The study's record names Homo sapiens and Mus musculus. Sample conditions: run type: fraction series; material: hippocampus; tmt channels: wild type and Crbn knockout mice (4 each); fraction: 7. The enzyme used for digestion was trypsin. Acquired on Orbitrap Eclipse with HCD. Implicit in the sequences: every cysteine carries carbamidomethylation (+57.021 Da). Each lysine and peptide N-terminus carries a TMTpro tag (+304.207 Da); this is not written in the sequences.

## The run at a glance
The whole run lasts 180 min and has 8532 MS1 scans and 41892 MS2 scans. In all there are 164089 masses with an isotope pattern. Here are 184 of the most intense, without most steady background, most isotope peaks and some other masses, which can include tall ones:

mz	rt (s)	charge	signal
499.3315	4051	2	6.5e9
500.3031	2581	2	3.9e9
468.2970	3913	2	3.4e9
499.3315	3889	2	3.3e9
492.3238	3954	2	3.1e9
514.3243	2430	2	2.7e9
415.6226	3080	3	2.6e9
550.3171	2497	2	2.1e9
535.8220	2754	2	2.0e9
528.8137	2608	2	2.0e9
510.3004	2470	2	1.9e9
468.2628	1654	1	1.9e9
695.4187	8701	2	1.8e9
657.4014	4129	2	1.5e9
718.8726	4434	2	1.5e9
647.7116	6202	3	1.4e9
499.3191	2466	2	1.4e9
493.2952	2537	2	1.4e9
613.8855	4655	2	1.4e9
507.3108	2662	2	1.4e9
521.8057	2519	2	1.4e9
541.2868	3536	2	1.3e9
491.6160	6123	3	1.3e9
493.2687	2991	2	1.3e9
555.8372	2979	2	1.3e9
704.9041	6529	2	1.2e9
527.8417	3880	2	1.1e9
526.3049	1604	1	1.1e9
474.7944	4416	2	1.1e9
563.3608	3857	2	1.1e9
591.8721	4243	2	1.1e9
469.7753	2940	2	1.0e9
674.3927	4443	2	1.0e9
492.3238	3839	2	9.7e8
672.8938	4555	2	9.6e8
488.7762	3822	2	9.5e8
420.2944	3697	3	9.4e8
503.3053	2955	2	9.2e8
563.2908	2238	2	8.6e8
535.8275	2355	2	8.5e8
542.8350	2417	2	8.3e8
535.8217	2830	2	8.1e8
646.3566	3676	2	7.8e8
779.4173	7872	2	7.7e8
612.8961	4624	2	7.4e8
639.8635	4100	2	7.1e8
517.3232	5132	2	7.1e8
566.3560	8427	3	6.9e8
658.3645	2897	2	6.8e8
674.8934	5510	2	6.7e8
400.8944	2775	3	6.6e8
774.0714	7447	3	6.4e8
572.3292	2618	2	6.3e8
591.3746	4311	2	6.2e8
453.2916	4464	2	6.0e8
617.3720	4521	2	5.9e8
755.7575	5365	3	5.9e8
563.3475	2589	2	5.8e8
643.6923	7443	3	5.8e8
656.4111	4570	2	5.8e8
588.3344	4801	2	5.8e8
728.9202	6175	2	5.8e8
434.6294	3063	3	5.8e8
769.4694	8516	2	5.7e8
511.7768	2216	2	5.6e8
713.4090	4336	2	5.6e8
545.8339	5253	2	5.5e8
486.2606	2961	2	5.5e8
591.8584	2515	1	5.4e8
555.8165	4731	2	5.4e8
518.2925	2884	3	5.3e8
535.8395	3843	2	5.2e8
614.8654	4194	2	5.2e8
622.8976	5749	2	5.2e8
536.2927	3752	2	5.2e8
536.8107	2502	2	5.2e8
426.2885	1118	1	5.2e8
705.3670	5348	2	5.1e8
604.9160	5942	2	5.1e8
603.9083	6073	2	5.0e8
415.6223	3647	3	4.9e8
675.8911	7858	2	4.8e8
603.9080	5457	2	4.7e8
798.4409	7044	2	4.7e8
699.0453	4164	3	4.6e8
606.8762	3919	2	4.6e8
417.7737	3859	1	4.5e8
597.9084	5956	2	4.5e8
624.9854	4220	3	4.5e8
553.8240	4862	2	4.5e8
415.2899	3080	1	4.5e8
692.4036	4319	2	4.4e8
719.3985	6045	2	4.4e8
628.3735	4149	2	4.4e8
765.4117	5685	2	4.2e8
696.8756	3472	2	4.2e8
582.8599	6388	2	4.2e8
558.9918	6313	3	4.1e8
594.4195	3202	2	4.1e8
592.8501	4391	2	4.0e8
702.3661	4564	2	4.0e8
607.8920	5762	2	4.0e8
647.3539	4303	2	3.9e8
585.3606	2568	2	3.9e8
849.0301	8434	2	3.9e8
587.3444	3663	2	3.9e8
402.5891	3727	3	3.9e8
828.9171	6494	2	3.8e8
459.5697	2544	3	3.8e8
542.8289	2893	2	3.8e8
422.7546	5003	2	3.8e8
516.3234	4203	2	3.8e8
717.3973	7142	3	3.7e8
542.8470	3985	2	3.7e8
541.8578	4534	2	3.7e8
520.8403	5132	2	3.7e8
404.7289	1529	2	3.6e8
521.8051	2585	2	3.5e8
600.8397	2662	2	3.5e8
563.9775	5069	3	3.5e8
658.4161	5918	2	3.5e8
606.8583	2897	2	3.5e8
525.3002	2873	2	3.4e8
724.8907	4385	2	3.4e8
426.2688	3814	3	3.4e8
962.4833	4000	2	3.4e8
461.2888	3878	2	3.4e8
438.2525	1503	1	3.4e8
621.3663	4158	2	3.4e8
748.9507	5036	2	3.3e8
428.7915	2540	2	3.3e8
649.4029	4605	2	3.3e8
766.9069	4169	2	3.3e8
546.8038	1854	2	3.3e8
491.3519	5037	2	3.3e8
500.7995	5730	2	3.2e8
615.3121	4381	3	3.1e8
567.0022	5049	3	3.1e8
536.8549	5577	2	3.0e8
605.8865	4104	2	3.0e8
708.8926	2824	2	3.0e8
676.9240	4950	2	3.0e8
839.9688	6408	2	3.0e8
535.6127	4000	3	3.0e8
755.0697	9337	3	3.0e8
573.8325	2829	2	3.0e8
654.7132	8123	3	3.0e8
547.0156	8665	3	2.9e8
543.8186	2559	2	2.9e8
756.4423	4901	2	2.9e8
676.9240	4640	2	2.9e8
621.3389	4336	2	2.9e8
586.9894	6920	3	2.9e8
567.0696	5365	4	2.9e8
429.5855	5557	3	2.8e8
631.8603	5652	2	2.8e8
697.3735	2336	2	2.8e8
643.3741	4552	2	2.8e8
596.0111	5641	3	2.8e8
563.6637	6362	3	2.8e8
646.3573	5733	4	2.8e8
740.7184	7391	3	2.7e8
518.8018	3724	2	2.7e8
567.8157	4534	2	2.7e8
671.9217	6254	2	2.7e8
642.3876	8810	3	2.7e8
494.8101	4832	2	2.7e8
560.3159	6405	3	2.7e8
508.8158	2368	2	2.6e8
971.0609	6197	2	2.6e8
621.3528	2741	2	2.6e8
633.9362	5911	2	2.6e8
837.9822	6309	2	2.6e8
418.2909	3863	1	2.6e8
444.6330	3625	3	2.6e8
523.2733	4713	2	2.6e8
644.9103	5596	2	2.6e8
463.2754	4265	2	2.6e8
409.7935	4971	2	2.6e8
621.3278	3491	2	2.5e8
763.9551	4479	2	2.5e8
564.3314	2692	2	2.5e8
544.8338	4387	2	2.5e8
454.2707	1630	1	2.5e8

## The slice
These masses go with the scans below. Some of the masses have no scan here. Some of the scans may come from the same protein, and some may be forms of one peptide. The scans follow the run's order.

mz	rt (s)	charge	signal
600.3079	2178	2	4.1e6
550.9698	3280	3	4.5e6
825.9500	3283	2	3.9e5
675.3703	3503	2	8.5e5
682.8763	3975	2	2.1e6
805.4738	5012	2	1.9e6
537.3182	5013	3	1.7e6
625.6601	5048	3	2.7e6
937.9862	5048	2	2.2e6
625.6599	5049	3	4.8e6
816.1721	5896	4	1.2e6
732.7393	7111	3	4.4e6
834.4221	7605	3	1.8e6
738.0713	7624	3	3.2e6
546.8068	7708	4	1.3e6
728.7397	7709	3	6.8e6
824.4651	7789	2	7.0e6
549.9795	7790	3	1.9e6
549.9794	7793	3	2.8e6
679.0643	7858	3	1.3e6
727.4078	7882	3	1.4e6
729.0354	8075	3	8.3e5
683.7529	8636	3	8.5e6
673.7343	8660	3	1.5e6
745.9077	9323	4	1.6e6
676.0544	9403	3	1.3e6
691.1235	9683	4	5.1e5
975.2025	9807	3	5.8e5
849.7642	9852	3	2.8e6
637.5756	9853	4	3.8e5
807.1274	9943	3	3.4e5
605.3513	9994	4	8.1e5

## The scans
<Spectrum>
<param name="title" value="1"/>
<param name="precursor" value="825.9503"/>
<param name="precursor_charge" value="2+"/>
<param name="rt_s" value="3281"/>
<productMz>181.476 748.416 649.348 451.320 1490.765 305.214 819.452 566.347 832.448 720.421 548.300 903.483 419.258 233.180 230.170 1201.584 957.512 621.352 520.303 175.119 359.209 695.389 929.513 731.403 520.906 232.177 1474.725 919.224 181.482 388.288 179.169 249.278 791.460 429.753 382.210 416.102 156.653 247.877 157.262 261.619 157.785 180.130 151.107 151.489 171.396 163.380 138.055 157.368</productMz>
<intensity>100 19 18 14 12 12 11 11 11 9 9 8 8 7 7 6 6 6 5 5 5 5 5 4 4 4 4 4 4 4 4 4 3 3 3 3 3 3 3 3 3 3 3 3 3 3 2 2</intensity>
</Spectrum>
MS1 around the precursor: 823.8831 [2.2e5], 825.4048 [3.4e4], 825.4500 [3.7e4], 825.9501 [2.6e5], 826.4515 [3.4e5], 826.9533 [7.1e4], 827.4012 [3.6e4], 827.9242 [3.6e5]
Proposed peptide: NETVAHEDK, probability 0.99
Source protein: Nuclear pore complex protein Nup133 (Nup133, Q8R0G9)
Identified fragments:
305.214 tag ion
419.258 b1
451.320 y1
520.303 a2
548.300 b2
566.347 y2
621.352 a3
649.348 b3
695.389 y3
720.421 a4
748.416 b4
791.460 a5
819.452 b5
832.448 y4
903.483 y5

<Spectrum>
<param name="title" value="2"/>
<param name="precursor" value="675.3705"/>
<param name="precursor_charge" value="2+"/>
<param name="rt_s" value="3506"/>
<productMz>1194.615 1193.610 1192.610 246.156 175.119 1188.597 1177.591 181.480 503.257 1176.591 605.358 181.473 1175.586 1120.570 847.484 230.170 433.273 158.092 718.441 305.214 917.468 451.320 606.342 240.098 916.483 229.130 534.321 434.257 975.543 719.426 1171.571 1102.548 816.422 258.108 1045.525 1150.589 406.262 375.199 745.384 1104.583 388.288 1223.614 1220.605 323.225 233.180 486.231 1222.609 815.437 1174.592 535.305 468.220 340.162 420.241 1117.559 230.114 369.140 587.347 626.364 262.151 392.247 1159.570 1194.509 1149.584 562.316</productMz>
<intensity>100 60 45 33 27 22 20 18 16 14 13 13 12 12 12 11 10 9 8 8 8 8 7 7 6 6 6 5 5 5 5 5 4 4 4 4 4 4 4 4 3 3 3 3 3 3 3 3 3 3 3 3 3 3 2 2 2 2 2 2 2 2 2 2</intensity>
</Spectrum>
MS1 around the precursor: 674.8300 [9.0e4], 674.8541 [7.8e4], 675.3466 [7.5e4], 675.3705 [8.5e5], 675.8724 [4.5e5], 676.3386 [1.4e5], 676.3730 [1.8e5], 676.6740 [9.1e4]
Proposed peptide: QTALQ(+0.98)QEAR, probability 0.98
Source protein: Neuronal pentraxin receptor (Nptxr, Q99J85)
Identified fragments:
158.092 y1-17
175.119 y1
229.130 y2-17
246.156 y2
305.214 tag ion
375.199 y3
433.273 b1
486.231 y4-17
503.257 y4
534.321 b2
587.347 b3-18
605.358 b3
718.441 b4
745.384 y6
816.422 y7
847.484 b5
917.468 y8
975.543 b6
1104.583 b7

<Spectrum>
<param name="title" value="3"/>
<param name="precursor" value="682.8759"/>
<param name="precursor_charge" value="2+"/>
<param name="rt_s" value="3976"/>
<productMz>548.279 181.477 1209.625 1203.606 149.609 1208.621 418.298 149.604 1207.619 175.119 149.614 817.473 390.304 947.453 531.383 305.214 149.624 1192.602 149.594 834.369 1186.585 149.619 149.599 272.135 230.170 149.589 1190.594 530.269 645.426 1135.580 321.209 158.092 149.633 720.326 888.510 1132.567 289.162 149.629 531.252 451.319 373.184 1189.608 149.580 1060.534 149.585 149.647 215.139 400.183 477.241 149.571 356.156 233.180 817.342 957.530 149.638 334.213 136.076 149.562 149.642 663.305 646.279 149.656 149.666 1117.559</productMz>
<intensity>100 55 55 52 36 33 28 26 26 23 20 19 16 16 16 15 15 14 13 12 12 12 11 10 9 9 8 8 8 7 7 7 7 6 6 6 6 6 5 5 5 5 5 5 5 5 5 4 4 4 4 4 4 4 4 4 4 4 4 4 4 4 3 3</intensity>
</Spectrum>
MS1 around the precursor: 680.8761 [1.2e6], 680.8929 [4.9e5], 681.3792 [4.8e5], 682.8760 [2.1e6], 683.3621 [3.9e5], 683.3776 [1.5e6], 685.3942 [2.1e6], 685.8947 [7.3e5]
Proposed peptide: LLNGDASTNR, probability 0.99
Source protein: 1-phosphatidylinositol 4,5-bisphosphate phosphodiesterase eta-2 (Plch2, A2AP18)
Identified fragments:
158.092 y1-17
175.119 y1
272.135 y2-17
289.162 y2
305.214 tag ion
373.184 y3-17
390.304 a1
400.183 int. LNGD
418.298 b1
477.241 y4
530.269 y5-18
531.252 y5-17
531.383 b2
548.279 y5
645.426 b3
646.279 y6-17
663.305 y6
720.326 y7
817.342 y8-17
817.473 b5
834.369 y8
888.510 b6
947.453 y9
957.530 b7-18

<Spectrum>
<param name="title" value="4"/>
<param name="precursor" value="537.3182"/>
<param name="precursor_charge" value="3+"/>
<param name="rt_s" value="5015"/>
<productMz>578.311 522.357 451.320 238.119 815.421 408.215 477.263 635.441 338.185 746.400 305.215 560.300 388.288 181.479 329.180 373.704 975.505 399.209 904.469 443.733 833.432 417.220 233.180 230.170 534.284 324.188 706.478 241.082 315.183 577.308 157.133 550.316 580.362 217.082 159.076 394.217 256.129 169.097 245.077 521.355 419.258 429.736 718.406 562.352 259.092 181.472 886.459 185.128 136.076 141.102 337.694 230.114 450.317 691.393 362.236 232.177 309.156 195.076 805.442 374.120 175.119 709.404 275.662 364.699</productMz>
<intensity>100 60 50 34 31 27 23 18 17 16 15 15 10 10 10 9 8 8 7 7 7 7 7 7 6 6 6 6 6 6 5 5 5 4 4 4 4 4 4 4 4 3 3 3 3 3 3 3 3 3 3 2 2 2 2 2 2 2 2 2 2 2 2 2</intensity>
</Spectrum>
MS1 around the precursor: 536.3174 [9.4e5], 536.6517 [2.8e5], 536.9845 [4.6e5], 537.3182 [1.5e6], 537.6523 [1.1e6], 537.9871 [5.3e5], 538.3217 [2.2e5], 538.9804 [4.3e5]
Proposed peptide: GDTPASAALAK, probability 0.99
Source protein: a variant or close relative of MICOS complex subunit Mic60 (Immt, Q8CAQ8)
Identified fragments:
141.102 int. PA-28
157.133 int. AL-28
159.076 int. AS
169.097 int. PA
185.128 int. AL
217.082 int. DT
230.114 int. ASA
238.119 int. PAS-18
256.129 int. PAS
305.215 tag ion
362.236 b1
451.320 y1
477.263 b2
522.357 y2
550.316 a3
560.300 b3-18
578.311 b3
635.441 y3
706.478 y4
718.406 a5
746.400 b5
805.442 a6
815.421 b6-18
833.432 b6
886.459 b7-18
904.469 b7
975.505 b8

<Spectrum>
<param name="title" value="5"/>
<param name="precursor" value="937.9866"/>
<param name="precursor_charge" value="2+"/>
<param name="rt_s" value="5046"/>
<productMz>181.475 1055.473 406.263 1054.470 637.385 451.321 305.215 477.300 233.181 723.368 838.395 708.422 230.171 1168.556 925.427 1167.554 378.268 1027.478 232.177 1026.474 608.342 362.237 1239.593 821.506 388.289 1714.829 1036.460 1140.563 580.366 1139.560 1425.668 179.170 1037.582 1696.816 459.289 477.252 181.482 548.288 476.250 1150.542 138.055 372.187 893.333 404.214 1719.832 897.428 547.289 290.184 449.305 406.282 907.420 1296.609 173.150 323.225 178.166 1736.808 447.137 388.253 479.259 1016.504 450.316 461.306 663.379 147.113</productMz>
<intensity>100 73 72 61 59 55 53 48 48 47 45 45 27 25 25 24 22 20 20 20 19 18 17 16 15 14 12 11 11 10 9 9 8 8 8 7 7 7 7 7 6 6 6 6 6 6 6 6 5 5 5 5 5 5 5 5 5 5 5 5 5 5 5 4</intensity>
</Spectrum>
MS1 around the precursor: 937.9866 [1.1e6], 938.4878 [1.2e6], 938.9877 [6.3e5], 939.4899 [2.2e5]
Proposed peptide: TAMDN(+0.98)SEIAGEK, probability 0.99
Source protein: MICOS complex subunit Mic60 (Immt, Q8CAQ8)
Identified fragments:
305.215 tag ion
378.268 a1
406.263 b1
447.137 int. DN(+0.98)SE
449.305 a2
451.321 y1
459.289 b2-18
477.300 b2
580.366 y2
608.342 b3
637.385 y3
708.422 y4
723.368 b4
821.506 y5
838.395 b5
897.428 a6
907.420 b6-18
925.427 b6
1026.474 a7
1027.478 a7 isotope
1036.460 b7-18
1037.582 y7
1054.470 b7
1055.473 b7 isotope
1139.560 a8
1140.563 a8 isotope
1167.554 b8
1168.556 b8 isotope

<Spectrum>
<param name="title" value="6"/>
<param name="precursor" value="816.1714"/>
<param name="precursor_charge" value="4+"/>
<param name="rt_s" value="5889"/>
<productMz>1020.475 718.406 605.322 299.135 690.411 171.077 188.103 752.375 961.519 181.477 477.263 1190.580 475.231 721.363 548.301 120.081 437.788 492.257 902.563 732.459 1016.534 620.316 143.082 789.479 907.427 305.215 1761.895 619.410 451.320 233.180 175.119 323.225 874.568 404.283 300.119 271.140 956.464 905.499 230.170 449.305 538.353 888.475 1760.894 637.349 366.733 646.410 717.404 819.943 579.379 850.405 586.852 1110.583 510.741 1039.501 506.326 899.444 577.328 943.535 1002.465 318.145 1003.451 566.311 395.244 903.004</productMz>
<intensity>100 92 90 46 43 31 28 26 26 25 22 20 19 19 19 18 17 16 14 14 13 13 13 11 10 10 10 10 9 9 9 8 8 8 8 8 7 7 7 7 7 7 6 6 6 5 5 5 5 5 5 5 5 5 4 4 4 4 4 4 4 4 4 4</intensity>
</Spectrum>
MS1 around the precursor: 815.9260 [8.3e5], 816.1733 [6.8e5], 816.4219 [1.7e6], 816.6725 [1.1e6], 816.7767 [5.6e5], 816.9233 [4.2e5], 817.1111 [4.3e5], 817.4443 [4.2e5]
Proposed peptide: unassigned

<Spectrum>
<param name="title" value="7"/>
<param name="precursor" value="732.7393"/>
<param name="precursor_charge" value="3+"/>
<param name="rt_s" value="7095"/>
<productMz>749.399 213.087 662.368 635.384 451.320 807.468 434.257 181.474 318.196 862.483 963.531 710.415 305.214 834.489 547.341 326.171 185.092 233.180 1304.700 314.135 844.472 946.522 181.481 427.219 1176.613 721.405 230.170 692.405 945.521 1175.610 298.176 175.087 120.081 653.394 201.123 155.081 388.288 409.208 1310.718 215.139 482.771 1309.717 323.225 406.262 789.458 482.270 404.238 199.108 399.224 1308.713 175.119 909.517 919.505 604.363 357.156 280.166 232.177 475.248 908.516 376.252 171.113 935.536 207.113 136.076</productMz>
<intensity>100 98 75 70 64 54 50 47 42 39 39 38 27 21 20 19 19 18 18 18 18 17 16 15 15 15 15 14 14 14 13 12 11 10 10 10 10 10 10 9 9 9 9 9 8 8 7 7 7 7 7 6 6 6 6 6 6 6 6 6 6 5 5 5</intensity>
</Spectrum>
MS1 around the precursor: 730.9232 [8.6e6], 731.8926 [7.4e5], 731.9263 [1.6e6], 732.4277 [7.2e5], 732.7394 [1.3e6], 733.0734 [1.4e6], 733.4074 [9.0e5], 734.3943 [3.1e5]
Proposed peptide: ELDSITPDITPGW(+15.99)K, probability 0.90
Source protein: MICOS complex subunit Mic60 (Immt, Q8CAQ8)
Identified fragments:
155.081 int. PG
171.113 int. TP-28
185.092 int. PD-28
199.108 int. TP
201.123 int. SI
213.087 int. PD
215.139 int. IT
305.214 tag ion
314.135 int. TPD
326.171 int. PDI
357.156 int. PGW(+15.99)
399.224 int. SITP
404.238 y4^2
406.262 a1
427.219 int. ITPD
434.257 b1
451.320 y1
547.341 b2
635.384 y2-18
653.394 y2
662.368 b3
692.405 y3-18
710.415 y3
721.405 a4
749.399 b4
789.458 y4-18
807.468 y4
834.489 a5
844.472 b5-18
862.483 b5
908.516 y5
909.517 y5 isotope
935.536 a6
945.521 b6-18
963.531 b6
1175.610 b8
1176.613 b8 isotope

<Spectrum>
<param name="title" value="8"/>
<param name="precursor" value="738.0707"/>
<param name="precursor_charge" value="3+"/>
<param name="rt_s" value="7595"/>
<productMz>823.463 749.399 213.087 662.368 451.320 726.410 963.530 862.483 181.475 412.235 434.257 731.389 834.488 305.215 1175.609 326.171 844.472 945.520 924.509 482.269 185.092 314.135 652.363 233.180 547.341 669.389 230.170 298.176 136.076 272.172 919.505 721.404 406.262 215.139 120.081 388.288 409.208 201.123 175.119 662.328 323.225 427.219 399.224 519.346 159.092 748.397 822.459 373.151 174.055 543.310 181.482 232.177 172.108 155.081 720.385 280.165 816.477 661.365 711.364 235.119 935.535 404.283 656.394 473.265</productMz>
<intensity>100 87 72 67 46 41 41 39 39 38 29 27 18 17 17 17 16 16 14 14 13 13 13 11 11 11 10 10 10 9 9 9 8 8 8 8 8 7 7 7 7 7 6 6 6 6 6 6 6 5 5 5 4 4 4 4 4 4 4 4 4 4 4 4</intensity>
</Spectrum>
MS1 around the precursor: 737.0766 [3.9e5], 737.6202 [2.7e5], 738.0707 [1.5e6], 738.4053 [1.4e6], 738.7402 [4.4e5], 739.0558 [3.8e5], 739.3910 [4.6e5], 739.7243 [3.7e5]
Relative to scan 7, this peptide measures about 15.99 Da heavier. Recurring here: that scan's b1, b2, b3, b4, b5, b6, b8 and y1. Moved by the same mass, divided by the ion's charge: scan 7's y2 to 669.389, y3 to 726.410, y4 to 823.463, y4^2 to 412.235, y5 to 924.509.
Proposed peptide: ELDSITPDITPGW(+31.99)K, probability 0.90
Source protein: MICOS complex subunit Mic60 (Immt, Q8CAQ8)
Identified fragments:
155.081 int. PG
159.092 imm W
185.092 int. PD-28
201.123 int. SI
213.087 int. PD
215.139 int. IT
305.215 tag ion
314.135 int. TPD
326.171 int. PDI
373.151 int. PGW(+31.99)
399.224 int. SITP
406.262 a1
412.235 y4^2
427.219 int. ITPD
434.257 b1
451.320 y1
519.346 a2
547.341 b2
652.363 y2-17
662.368 b3
669.389 y2
721.404 a4
726.410 y3
731.389 b4-18
749.399 b4
823.463 y4
834.488 a5
844.472 b5-18
862.483 b5
924.509 y5
935.535 a6
945.520 b6-18
963.530 b6
1175.609 b8

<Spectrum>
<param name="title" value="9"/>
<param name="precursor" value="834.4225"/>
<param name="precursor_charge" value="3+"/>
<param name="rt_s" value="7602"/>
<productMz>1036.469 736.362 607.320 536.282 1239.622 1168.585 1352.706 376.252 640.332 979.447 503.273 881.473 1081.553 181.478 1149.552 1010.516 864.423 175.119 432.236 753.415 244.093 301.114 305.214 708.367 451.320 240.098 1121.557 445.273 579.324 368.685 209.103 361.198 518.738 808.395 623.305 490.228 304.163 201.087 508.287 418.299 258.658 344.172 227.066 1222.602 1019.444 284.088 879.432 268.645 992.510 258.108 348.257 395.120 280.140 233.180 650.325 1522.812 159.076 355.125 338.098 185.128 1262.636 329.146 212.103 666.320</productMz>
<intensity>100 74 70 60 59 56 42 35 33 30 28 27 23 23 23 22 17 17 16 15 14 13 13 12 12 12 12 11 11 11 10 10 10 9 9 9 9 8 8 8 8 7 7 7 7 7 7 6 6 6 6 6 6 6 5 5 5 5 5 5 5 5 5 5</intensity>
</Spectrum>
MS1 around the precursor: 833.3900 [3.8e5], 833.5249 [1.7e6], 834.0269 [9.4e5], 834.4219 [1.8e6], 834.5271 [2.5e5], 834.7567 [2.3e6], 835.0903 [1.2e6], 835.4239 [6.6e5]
Proposed peptide: ACAEQDGILASAEQLHAAWR, probability 0.99
Source protein: Hyaluronan and proteoglycan link protein 4 (Hapln4, Q80WM4)
Identified fragments:
159.076 int. AS
175.119 y1
185.128 int. LA
201.087 int. AE
209.103 int. HA
240.098 int. EQ-18
244.093 int. QD
258.108 int. EQ
280.140 int. HAA
301.114 int. QDG
305.214 tag ion
329.146 int. AEQ
344.172 y2-17
348.257 a1
361.198 y2
376.252 b1
432.236 y3
503.273 y4
508.287 a2
536.282 b2
579.324 a3
607.320 b3
623.305 y5-17
640.332 y5
708.367 a4
736.362 b4
753.415 y6
864.423 b5
881.473 y7
979.447 b6
992.510 y8-18
1010.516 y8
1019.444 b7-17
1036.469 b7
1081.553 y9
1121.557 a8
1149.552 b8
1168.585 y10
1222.602 y11-17
1239.622 y11
1262.636 b9
1352.706 y12
1522.812 y14

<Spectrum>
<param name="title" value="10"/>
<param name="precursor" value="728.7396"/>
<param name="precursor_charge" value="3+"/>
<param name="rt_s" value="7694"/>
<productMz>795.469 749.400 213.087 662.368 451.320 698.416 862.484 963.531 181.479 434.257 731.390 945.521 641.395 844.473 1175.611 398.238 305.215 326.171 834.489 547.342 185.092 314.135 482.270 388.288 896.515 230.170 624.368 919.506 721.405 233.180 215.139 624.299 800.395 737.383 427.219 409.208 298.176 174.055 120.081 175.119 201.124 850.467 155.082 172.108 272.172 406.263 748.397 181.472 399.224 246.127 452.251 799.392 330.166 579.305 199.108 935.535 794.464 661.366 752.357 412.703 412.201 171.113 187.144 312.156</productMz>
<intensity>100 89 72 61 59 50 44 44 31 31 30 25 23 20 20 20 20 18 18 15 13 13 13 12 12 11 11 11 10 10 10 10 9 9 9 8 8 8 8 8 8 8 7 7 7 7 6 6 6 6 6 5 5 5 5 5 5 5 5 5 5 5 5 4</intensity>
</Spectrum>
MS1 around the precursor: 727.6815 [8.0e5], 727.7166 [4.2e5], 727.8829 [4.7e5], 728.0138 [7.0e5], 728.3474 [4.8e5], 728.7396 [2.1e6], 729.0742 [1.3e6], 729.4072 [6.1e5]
Against scan 7, this peptide measures about 12.00 Da lighter. Recurring here: scan 7's b1, b2, b3, b4, b5, b6, b8 and y1. Shifted by that mass, divided by the ion's charge: scan 7's y2 to 641.395, y3 to 698.416, y4 to 795.469, y4^2 to 398.238, y5 to 896.515.
Proposed peptide: ELDSITPDITPGW(+3.99)K, probability 0.90
Source protein: MICOS complex subunit Mic60 (Immt, Q8CAQ8)
Identified fragments:
155.082 int. PG
171.113 int. TP-28
185.092 int. PD-28
187.144 int. IT-28
199.108 int. TP
201.124 int. SI
213.087 int. PD
215.139 int. IT
305.215 tag ion
312.156 int. DIT-18
314.135 int. TPD
326.171 int. PDI
330.166 int. DIT
398.238 y4^2
399.224 int. SITP
406.263 a1
427.219 int. ITPD
434.257 b1
451.320 y1
547.342 b2
624.368 y2-17
641.395 y2
662.368 b3
698.416 y3
721.405 a4
731.390 b4-18
749.400 b4
795.469 y4
834.489 a5
844.473 b5-18
862.484 b5
896.515 y5
935.535 a6
945.521 b6-18
963.531 b6
1175.611 b8

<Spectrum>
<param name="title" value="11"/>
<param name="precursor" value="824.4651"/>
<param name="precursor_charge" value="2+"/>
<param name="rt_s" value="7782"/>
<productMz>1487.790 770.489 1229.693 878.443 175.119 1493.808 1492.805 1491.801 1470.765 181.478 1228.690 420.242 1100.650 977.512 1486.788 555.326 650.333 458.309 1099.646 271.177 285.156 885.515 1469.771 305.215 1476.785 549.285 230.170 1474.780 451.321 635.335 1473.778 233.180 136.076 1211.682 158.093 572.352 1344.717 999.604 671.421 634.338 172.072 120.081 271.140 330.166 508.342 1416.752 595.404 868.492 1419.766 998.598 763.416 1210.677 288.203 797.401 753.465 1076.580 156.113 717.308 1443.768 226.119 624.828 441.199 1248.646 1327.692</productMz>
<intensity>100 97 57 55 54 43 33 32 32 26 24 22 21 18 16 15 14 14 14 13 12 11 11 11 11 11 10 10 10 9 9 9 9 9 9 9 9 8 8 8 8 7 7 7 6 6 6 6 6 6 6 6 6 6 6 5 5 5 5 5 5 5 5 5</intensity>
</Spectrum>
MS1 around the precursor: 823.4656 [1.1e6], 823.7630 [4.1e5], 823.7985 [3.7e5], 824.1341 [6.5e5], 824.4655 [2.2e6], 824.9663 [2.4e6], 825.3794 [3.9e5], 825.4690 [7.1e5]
Proposed peptide: DETLDVVNGLLR, probability 0.99
Source protein: 7-methylguanosine phosphate-specific 5'-nucleotidase (Nt5c3b, Q3UFY7)
Identified fragments:
158.093 y1-17
172.072 int. NG
175.119 y1
271.140 int. VNG
271.177 y2-17
285.156 int. NGL
288.203 y2
305.215 tag ion
330.166 int. TLD
420.242 b1
458.309 y4
549.285 b2
555.326 y5-17
572.352 y5
650.333 b3
671.421 y6
753.465 y7-17
763.416 b4
770.489 y7
868.492 y8-17
878.443 b5
885.515 y8
977.512 b6
998.598 y9
1076.580 b7
1099.646 y10
1210.677 y11-18
1228.690 y11

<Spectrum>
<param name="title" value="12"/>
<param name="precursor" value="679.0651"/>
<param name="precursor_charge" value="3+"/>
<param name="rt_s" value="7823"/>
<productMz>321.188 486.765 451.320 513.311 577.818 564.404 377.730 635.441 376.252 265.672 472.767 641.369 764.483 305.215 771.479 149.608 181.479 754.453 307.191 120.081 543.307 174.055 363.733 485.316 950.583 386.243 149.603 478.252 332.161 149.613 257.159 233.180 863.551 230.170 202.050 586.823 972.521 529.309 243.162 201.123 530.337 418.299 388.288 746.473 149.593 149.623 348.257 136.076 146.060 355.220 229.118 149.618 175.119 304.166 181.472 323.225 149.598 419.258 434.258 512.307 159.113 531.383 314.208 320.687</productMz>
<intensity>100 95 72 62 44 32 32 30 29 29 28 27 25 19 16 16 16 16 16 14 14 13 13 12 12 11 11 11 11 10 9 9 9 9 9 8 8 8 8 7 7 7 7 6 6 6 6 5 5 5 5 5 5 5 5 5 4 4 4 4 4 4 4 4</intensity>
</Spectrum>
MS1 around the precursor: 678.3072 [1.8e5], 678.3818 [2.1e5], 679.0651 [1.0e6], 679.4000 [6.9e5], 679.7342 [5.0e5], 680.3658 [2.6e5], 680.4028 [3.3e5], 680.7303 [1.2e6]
Proposed peptide: AHQLW(+31.99)LSVEALK, probability 0.90
Source protein: MICOS complex subunit Mic60 (Immt, Q8CAQ8)
Identified fragments:
201.123 int. LS
229.118 int. VE
257.159 b2^2
304.166 int. LW(+31.99)-28
305.215 tag ion
321.188 b3^2
332.161 int. LW(+31.99)
348.257 a1
376.252 b1
377.730 b4^2
451.320 y1
478.252 b5-17^2
485.316 a2
486.765 b5^2
513.311 b2
543.307 b6^2
564.404 y2
577.818 b7-18^2
586.823 b7^2
635.441 y3
641.369 b3
746.473 y4-18
754.453 b4
764.483 y4
863.551 y5
950.583 y6
972.521 b5

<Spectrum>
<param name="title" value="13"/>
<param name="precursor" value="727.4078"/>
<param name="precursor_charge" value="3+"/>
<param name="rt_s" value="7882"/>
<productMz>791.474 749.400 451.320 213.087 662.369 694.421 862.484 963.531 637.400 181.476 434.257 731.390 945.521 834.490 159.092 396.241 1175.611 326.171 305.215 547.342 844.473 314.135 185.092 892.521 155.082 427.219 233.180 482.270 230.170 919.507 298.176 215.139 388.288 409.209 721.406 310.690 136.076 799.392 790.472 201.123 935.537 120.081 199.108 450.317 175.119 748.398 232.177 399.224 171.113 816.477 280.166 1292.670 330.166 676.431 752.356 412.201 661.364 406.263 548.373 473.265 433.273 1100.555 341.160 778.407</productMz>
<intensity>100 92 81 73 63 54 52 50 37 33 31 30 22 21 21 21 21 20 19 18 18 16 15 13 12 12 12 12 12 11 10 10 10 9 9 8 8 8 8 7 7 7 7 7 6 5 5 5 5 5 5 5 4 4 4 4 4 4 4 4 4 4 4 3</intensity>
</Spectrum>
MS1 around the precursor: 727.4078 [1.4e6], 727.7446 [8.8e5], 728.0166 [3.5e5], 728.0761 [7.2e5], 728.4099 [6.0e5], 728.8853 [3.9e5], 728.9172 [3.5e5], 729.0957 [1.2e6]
Against scan 10, this peptide measures about 4.00 Da lighter. Shared peaks include scan 10's b1, b2, b3, b4, b5, b6, b8 and y1. Shifted by that mass, divided by the ion's charge: that scan's y2 to 637.400, y3 to 694.421, y4 to 791.474, y4^2 to 396.241, y5 to 892.521.
Proposed peptide: ELDSITPDITPGWK, probability 0.99
Source protein: MICOS complex subunit Mic60 (Immt, Q8CAQ8)
Identified fragments:
155.082 int. PG
159.092 imm W
171.113 int. TP-28
185.092 int. PD-28
199.108 int. TP
201.123 int. SI
213.087 int. PD
215.139 int. IT
305.215 tag ion
310.690 y2-17^2
314.135 int. TPD
326.171 int. PDI
330.166 int. DIT
341.160 int. PGW
396.241 y4^2
399.224 int. SITP
406.263 a1
427.219 int. ITPD
434.257 b1
451.320 y1
547.342 b2
637.400 y2
662.369 b3
694.421 y3
721.406 prec-18^3
731.390 b4-18
749.400 b4
791.474 y4
834.490 a5
844.473 b5-18
862.484 b5
892.521 y5
935.537 a6
945.521 b6-18
963.531 b6
1175.611 b8

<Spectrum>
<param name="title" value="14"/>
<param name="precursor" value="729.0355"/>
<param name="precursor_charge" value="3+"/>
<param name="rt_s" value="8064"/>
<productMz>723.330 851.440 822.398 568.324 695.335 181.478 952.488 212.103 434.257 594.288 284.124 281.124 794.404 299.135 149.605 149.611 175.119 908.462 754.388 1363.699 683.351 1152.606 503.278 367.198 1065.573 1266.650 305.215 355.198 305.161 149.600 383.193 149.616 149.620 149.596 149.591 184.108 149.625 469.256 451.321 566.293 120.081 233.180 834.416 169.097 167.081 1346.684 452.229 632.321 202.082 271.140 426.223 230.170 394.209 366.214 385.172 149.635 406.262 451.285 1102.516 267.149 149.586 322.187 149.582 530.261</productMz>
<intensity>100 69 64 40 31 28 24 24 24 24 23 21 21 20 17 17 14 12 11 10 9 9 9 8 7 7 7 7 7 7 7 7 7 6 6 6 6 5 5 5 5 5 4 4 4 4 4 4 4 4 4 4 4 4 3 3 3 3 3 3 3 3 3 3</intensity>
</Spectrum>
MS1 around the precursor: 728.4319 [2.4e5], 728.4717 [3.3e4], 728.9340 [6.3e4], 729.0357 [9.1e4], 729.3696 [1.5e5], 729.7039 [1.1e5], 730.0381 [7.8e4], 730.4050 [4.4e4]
Proposed peptide: ECEVPNSLTPADVFFR, probability 0.99
Source protein: Nuclear pore complex protein Nup133 (Nup133, Q8R0G9)
Identified fragments:
120.081 imm F
169.097 int. PA
175.119 y1
184.108 int. PN-28
202.082 int. NS
212.103 int. PN
281.124 int. PNS-18
284.124 int. PAD
299.135 int. PNS
305.161 y2-17
305.215 tag ion
322.187 y2
383.193 int. PADV
385.172 int. TPAD
394.209 int. VFF
406.262 a1
426.223 y7^2
434.257 b1
452.229 y3-17
469.256 y3
530.261 int. PADVF
566.293 a2
568.324 y4
594.288 b2
683.351 y5
695.335 a3
723.330 b3
754.388 y6
794.404 a4
822.398 b4
834.416 y7-17
851.440 y7
952.488 y8
1065.573 y9
1102.516 b7-18
1152.606 y10
1266.650 y11
1346.684 y12-17
1363.699 y12

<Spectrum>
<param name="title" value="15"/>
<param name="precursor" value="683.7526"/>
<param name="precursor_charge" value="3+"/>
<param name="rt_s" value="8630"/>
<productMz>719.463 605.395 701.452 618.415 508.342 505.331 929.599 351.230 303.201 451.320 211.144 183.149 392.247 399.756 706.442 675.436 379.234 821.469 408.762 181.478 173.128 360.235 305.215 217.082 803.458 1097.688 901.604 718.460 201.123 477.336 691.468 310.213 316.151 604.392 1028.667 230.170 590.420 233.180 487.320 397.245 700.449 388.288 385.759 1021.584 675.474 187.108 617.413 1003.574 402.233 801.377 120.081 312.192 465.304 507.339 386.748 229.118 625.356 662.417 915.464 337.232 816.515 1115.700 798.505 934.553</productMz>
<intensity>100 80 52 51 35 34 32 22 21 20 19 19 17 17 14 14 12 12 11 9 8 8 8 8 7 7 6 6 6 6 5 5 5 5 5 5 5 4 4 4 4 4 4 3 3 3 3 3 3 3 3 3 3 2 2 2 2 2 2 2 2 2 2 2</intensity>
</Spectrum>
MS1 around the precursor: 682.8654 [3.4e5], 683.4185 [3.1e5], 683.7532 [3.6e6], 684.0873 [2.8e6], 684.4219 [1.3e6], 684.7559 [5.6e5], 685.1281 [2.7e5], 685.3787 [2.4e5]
Proposed peptide: LSVPPLVEVM(+15.99)RGK, probability 0.75
Source protein: Basal cell adhesion molecule (BCAM, P50895, Homo sapiens), if the peptide is right
Identified fragments:
305.215 tag ion
310.213 int. PLV
451.320 y1
477.336 a2
487.320 b2-18
505.331 b2
508.342 y2
662.417 prec-64^3
701.452 b4
798.505 b5
1021.584 y6-18

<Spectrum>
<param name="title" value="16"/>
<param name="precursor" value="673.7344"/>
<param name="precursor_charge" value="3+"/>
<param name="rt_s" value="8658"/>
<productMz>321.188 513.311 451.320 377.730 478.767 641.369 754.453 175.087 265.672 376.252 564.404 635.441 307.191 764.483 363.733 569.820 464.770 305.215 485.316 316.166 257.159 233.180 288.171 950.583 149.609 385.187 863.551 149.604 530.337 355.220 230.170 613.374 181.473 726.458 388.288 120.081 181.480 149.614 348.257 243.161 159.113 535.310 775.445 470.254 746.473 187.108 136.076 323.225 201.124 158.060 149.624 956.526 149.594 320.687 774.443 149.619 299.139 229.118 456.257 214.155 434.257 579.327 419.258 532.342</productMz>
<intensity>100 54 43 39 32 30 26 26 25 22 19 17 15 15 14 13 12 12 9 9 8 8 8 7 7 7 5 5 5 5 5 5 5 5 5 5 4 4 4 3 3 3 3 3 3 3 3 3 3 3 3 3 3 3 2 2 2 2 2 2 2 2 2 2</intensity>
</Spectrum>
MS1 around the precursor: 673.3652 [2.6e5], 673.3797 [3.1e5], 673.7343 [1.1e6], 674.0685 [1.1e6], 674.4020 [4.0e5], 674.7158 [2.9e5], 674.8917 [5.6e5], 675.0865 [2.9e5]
Against scan 12, this peptide measures about 15.99 Da lighter. The peaks in common include scan 12's b4, b4^2, y1, y2, y3, y4, y5 and y6. Moved by the same mass, divided by the ion's charge: that scan's b5 to 956.526, b5^2 to 478.767, b6^2 to 535.310.
Proposed peptide: AHQLW(+15.99)LSVEALK, probability 0.90
Source protein: MICOS complex subunit Mic60 (Immt, Q8CAQ8)
Identified fragments:
159.113 int. SV-28
187.108 int. SV
201.124 int. LS
229.118 int. VE
257.159 b2^2
288.171 int. LW(+15.99)-28
305.215 tag ion
316.166 int. LW(+15.99)
321.188 b3^2
348.257 a1
376.252 b1
377.730 b4^2
451.320 y1
470.254 b5-17^2
478.767 b5^2
485.316 a2
513.311 b2
532.342 y7^2
535.310 b6^2
564.404 y2
569.820 b7-18^2
613.374 a3
635.441 y3
641.369 b3
726.458 a4
746.473 y4-18
754.453 b4
764.483 y4
863.551 y5
950.583 y6
956.526 b5

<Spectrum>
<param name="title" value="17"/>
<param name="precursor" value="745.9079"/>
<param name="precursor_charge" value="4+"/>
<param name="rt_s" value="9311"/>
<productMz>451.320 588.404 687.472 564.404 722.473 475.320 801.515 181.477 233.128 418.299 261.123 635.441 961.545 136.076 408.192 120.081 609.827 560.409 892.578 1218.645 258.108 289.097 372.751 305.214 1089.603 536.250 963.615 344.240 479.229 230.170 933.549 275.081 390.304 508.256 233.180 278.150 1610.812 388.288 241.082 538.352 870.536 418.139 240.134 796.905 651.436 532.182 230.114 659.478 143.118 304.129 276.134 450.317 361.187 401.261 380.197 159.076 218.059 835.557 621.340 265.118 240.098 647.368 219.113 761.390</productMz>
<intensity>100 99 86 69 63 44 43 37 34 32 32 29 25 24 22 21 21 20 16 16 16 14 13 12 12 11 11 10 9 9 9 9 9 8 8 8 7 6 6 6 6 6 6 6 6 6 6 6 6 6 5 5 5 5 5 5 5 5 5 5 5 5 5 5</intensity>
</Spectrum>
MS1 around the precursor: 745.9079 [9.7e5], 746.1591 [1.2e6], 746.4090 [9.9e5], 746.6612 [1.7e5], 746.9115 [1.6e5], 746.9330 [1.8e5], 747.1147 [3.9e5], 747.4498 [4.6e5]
Proposed peptide: IGIVGGCQEYTGAPYFAGISALK, probability 0.99
Source protein: ATP-dependent (S)-NAD(P)H-hydrate dehydratase (Naxd, Q9CZ42)
Identified fragments:
120.081 imm F
136.076 imm Y
159.076 int. TG
218.059 int. GC
219.113 int. FA
230.114 int. TGA
233.128 int. PY-28
240.098 int. QE-18
258.108 int. QE
261.123 int. PY
265.118 int. YT
275.081 int. GGC
276.134 int. FAG
289.097 int. CQ
305.214 tag ion
390.304 a1
408.192 int. PYF
418.139 int. CQE
418.299 b1
451.320 y1
475.320 b2
479.229 int. APYF
536.250 int. PYFAG
560.409 a3
564.404 y2
588.404 b3
635.441 y3
659.478 a4
687.472 b4
722.473 y4
801.515 b6
835.557 y5
892.578 y6
933.549 a7
961.545 b7
963.615 y7
1089.603 b8
1218.645 b9
1610.812 b13

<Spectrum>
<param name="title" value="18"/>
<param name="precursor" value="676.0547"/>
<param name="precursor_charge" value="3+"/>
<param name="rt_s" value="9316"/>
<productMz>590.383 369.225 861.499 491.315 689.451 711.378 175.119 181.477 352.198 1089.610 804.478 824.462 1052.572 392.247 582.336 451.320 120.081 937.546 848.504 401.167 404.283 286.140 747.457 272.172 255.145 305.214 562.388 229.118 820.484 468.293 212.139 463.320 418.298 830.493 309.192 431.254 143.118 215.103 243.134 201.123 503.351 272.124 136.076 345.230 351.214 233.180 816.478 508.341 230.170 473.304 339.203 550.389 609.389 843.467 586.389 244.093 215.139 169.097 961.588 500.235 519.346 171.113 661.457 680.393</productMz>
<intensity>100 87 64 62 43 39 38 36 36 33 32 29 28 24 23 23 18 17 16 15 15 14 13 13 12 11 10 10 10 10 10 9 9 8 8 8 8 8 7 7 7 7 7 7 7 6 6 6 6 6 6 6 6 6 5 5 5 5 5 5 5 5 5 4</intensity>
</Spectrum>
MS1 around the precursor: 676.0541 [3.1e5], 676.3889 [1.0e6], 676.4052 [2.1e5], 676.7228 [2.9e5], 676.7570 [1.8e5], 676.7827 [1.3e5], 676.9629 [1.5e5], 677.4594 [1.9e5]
Proposed peptide: SVVVN(+0.98)GIDLLENVPPR, probability 0.99
Source protein: Coronin-2B (Coro2b, Q8BH44)
Identified fragments:
143.118 int. GI-28
171.113 int. GI
175.119 y1
201.123 int. ID-28
215.103 int. VN(+0.98)
215.139 int. LE-28
229.118 int. ID
243.134 int. LE
244.093 int. EN
255.145 y2-17
272.124 int. VN(+0.98)G
272.172 y2
286.140 int. N(+0.98)GI
305.214 tag ion
351.214 y3-18
352.198 y3-17
369.225 y3
392.247 b1
401.167 int. N(+0.98)GID
463.320 a2
468.293 y4
473.304 b2-18
491.315 b2
562.388 a3
582.336 y5
590.383 b3
661.457 a4
689.451 b4
711.378 y6
804.478 b5
824.462 y7
861.499 b6
937.546 y8
1052.572 y9
1089.610 b8

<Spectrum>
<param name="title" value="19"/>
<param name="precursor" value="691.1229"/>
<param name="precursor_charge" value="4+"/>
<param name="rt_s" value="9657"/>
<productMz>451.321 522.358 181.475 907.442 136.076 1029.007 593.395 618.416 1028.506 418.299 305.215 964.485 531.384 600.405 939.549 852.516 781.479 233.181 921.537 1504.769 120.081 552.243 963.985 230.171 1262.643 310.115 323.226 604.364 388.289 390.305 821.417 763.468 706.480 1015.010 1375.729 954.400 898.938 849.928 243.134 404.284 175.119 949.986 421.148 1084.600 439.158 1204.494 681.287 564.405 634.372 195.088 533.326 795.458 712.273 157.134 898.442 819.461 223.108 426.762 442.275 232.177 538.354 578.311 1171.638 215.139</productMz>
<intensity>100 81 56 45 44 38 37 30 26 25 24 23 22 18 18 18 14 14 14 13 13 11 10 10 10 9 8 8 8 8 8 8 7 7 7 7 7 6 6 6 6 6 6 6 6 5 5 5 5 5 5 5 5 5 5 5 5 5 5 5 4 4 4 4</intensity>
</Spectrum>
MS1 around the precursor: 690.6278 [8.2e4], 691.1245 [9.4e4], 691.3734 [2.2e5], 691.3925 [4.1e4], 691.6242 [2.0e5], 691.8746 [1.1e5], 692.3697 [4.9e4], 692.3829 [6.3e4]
Proposed peptide: LLSYASYCIEHGDLELAAK, probability 0.99
Source protein: MICOS complex subunit Mic60 (Immt, Q8CAQ8)
Identified fragments:
136.076 imm Y
195.088 int. HG
215.139 int. IE-28
243.134 int. IE
305.215 tag ion
310.115 int. HGD
390.305 a1
418.299 b1
439.158 int. EHGD
451.321 y1
522.358 y2
531.384 b2
593.395 y3
600.405 b3-18
618.416 b3
706.480 y4
763.468 b4-18
781.479 b4
821.417 b11^2
849.928 b12^2
852.516 b5
898.442 b13-18^2
898.938 b13-18^2 isotope
907.442 b13^2
921.537 b6-18
939.549 b6
963.985 b14^2
964.485 b14^2 isotope
1028.506 b15^2
1029.007 b15^2 isotope
1084.600 b7-18
1262.643 b8
1375.729 b9
1504.769 b10

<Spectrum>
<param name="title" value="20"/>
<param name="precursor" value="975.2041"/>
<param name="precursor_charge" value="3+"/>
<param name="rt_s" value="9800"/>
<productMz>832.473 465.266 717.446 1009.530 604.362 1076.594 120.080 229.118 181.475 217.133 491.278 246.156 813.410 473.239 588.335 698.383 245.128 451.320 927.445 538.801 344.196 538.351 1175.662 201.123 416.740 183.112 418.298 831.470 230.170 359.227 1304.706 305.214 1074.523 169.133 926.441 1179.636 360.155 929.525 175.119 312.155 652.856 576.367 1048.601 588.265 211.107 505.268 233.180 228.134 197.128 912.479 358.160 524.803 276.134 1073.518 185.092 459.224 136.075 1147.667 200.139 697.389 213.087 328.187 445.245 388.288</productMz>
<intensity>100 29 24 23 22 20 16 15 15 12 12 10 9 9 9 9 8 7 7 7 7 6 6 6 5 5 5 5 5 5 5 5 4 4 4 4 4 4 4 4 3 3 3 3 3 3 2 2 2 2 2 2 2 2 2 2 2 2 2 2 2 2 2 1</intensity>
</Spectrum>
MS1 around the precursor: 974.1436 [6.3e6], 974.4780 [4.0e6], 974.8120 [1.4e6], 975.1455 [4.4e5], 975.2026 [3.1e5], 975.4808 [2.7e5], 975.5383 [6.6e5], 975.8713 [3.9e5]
Proposed peptide: GEIIDPFVEVEVIGLPVDCSK, probability 0.99
Source protein: 1-phosphatidylinositol 4,5-bisphosphate phosphodiesterase eta-2 (Plch2, A2AP18)
Identified fragments:
120.080 imm F
169.133 int. PV-28
185.092 int. DP-28
197.128 int. PV
201.123 int. ID-28
213.087 int. DP
217.133 int. PF-28
229.118 int. ID
245.128 int. PF
305.214 tag ion
312.155 int. PVD
328.187 int. VEV
344.196 int. PFV
358.160 int. EVE
360.155 int. DPF
451.320 y1
459.224 int. DPFV
473.239 int. IDPF
491.278 b2
505.268 y6^2
538.351 y2
576.367 a3
604.362 b3
698.383 y3
717.446 b4
813.410 y4
832.473 b5
912.479 y5
929.525 b6
1009.530 y6
1048.601 a7
1076.594 b7
1147.667 a8
1175.662 b8
1179.636 y8
1304.706 b9

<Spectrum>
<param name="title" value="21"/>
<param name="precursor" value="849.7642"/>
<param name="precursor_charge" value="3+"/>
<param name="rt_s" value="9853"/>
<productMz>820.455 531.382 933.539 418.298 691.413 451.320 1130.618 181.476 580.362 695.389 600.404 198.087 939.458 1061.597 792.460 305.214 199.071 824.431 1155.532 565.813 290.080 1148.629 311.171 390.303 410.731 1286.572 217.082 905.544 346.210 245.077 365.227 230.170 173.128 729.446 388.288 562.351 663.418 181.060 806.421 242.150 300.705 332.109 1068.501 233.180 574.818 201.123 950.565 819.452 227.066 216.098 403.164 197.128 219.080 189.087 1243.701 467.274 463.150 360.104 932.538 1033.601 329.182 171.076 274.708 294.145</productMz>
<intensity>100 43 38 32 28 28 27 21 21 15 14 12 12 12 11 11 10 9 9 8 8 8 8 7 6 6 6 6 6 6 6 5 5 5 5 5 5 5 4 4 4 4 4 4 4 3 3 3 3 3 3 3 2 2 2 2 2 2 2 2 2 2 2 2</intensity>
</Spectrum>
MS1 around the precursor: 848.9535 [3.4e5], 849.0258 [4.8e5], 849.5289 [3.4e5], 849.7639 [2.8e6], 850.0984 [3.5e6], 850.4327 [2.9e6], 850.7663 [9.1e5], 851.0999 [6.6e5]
Proposed peptide: LLCELQSIMSEDEDEK, probability 0.99
Source protein: Swi5-dependent recombination DNA repair protein 1 homolog (Sfr1, Q8BP27)
Identified fragments:
173.128 int. SI-28
189.087 int. SE-28
198.087 int. QS-18
199.071 int. SE-18
201.123 int. SI
216.098 int. QS
217.082 int. SE
219.080 int. MS
227.066 int. ED-18
242.150 int. LQ
245.077 int. ED
290.080 int. CE
305.214 tag ion
311.171 int. LQS-18
329.182 int. LQS
332.109 int. SED
360.104 int. DED
390.303 a1
403.164 int. LCE
418.298 b1
451.320 y1
463.150 int. MSED
531.382 b2
562.351 y2-18
580.362 y2
663.418 a3
691.413 b3
695.389 y3
792.460 a4
806.421 y4-18
820.455 b4
824.431 y4
905.544 a5
933.539 b5
939.458 y5
1033.601 a6
1061.597 b6
1068.501 y6
1130.618 b7-18
1148.629 b7
1155.532 y7
1243.701 b8-18
1286.572 y8

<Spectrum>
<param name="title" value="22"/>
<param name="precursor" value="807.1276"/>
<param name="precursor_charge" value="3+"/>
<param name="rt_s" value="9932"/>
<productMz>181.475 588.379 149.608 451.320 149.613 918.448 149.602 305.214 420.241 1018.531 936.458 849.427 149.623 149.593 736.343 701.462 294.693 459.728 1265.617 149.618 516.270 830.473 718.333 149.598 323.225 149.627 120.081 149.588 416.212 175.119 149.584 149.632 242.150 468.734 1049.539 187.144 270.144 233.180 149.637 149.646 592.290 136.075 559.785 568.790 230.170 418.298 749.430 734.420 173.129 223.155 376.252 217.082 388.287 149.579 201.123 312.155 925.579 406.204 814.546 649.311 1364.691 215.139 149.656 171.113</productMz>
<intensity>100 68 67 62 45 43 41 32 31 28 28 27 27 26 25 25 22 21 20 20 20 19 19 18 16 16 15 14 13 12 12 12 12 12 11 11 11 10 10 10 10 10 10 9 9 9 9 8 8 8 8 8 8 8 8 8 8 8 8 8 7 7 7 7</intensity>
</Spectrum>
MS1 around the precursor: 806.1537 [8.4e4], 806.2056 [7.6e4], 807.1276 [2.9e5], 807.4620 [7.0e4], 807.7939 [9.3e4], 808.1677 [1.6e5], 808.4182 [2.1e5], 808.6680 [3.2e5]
Proposed peptide: N(+0.98)GDGSLSISEVLQLLHK, probability 0.99
Source protein: 1-phosphatidylinositol 4,5-bisphosphate phosphodiesterase eta-2 (Plch2, A2AP18)
Identified fragments:
294.693 y2^2
305.214 tag ion
420.241 b1
451.320 y1
588.379 y2
592.290 b3
649.311 b4
701.462 y3
718.333 b5-18
736.343 b5
814.546 y4
849.427 b6
918.448 b7-18
925.579 y5-17
936.458 b7
1049.539 b8
1265.617 b10
1364.691 b11

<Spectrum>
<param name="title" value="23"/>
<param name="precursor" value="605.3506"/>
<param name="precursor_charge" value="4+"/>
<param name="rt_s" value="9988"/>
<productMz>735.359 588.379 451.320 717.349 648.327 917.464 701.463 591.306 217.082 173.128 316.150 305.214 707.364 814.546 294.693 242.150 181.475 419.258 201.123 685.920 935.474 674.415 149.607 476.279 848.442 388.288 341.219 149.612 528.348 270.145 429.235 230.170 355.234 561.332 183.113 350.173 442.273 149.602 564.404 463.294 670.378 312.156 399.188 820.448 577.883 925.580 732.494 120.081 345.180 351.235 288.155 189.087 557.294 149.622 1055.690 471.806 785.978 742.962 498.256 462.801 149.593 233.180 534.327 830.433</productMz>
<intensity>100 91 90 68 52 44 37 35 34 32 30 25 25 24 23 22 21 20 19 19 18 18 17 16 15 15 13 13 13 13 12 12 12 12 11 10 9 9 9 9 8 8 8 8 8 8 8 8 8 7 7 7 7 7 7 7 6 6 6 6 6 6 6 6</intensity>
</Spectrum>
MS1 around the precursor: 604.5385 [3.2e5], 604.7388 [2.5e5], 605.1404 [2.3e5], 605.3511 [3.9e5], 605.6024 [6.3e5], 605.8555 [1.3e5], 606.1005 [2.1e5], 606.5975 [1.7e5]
Compared with scan 22, the neutral mass is about 0.99 Da lighter. Shared peaks include that scan's y1, y2, y2^2, y3 and y4. Shifted by that mass: scan 22's b1 to 419.258, b3 to 591.306, b4 to 648.327, b5 to 735.359, b6 to 848.442.
Proposed peptide: NGDGSLSISEVLQLLHK, probability 0.99
Source protein: 1-phosphatidylinositol 4,5-bisphosphate phosphodiesterase eta-2 (Plch2, A2AP18)
Identified fragments:
173.128 int. SL-28
183.113 int. SL-18
189.087 int. SE-28
201.123 int. SL
217.082 int. SE
242.150 int. LQ
270.145 int. SLS-18
288.155 int. SLS
294.693 y2^2
305.214 tag ion
316.150 int. SEV
341.219 int. VLQ
351.235 y3^2
355.234 int. LQL
419.258 b1
429.235 int. ISEV
451.320 y1
463.294 y5-17^2
471.806 y5^2
476.279 b2
528.348 y6^2
577.883 y7^2
588.379 y2
591.306 b3
648.327 b4
685.920 y9^2
701.463 y3
707.364 a5
717.349 b5-18
735.359 b5
785.978 y11^2
814.546 y4
820.448 a6
830.433 b6-18
848.442 b6
917.464 b7-18
925.580 y5-17
935.474 b7
1055.690 y6

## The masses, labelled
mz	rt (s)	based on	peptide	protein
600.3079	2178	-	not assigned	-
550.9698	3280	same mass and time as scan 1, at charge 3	NETVAHEDK	Nup133
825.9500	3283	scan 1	NETVAHEDK	Nup133
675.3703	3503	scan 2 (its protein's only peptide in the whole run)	QTALQ(+0.98)QEAR	Nptxr (rests on one peptide)
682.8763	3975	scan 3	LLNGDASTNR	Plch2
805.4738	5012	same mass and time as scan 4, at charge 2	GDTPASAALAK	a variant or close relative of Immt
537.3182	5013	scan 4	GDTPASAALAK	a variant or close relative of Immt
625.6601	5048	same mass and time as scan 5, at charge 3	TAMDN(+0.98)SEIAGEK	Immt
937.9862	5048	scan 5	TAMDN(+0.98)SEIAGEK	Immt
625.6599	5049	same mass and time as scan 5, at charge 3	TAMDN(+0.98)SEIAGEK	Immt
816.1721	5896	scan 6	not assigned	-
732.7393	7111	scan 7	ELDSITPDITPGW(+15.99)K	Immt
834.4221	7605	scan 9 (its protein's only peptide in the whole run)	ACAEQDGILASAEQLHAAWR	Hapln4 (rests on one peptide)
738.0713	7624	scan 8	ELDSITPDITPGW(+31.99)K	Immt
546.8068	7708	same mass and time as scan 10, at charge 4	ELDSITPDITPGW(+3.99)K	Immt
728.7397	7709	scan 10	ELDSITPDITPGW(+3.99)K	Immt
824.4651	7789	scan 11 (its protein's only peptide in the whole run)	DETLDVVNGLLR	Nt5c3b (rests on one peptide)
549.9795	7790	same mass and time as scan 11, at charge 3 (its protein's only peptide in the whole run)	DETLDVVNGLLR	Nt5c3b (rests on one peptide)
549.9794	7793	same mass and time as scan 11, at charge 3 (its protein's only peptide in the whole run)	DETLDVVNGLLR	Nt5c3b (rests on one peptide)
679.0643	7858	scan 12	AHQLW(+31.99)LSVEALK	Immt
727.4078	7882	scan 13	ELDSITPDITPGWK	Immt
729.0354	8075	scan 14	ECEVPNSLTPADVFFR	Nup133
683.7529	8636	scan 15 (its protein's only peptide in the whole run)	LSVPPLVEVM(+15.99)RGK (uncertain)	BCAM, if the peptide is right (rests on one peptide)
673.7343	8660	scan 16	AHQLW(+15.99)LSVEALK	Immt
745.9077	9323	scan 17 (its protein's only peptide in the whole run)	IGIVGGCQEYTGAPYFAGISALK	Naxd (rests on one peptide)
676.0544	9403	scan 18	SVVVN(+0.98)GIDLLENVPPR	Coro2b
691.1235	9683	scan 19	LLSYASYCIEHGDLELAAK	Immt
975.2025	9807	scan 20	GEIIDPFVEVEVIGLPVDCSK	Plch2
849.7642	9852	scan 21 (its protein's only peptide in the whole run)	LLCELQSIMSEDEDEK	Sfr1 (rests on one peptide)
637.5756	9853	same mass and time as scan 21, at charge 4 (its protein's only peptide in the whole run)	LLCELQSIMSEDEDEK	Sfr1 (rests on one peptide)
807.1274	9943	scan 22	N(+0.98)GDGSLSISEVLQLLHK	Plch2
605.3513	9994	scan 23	NGDGSLSISEVLQLLHK	Plch2

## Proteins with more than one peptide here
- Scans 1 and 14: 2 peptides of Nuclear pore complex protein Nup133 (Nup133, Q8R0G9). These scans cover residues 509-517 and 675-690 of its 1155 residues.
- Scans 3, 20, 22 and 23: 3 peptides of 1-phosphatidylinositol 4,5-bisphosphate phosphodiesterase eta-2 (Plch2, A2AP18). These scans cover residues 258-274, 575-584 and 863-883 of its 1501 residues.
- Scans 4, 5, 7, 8, 10, 12, 13, 16 and 19: 5 peptides of MICOS complex subunit Mic60 (Immt, Q8CAQ8) or of its close relatives.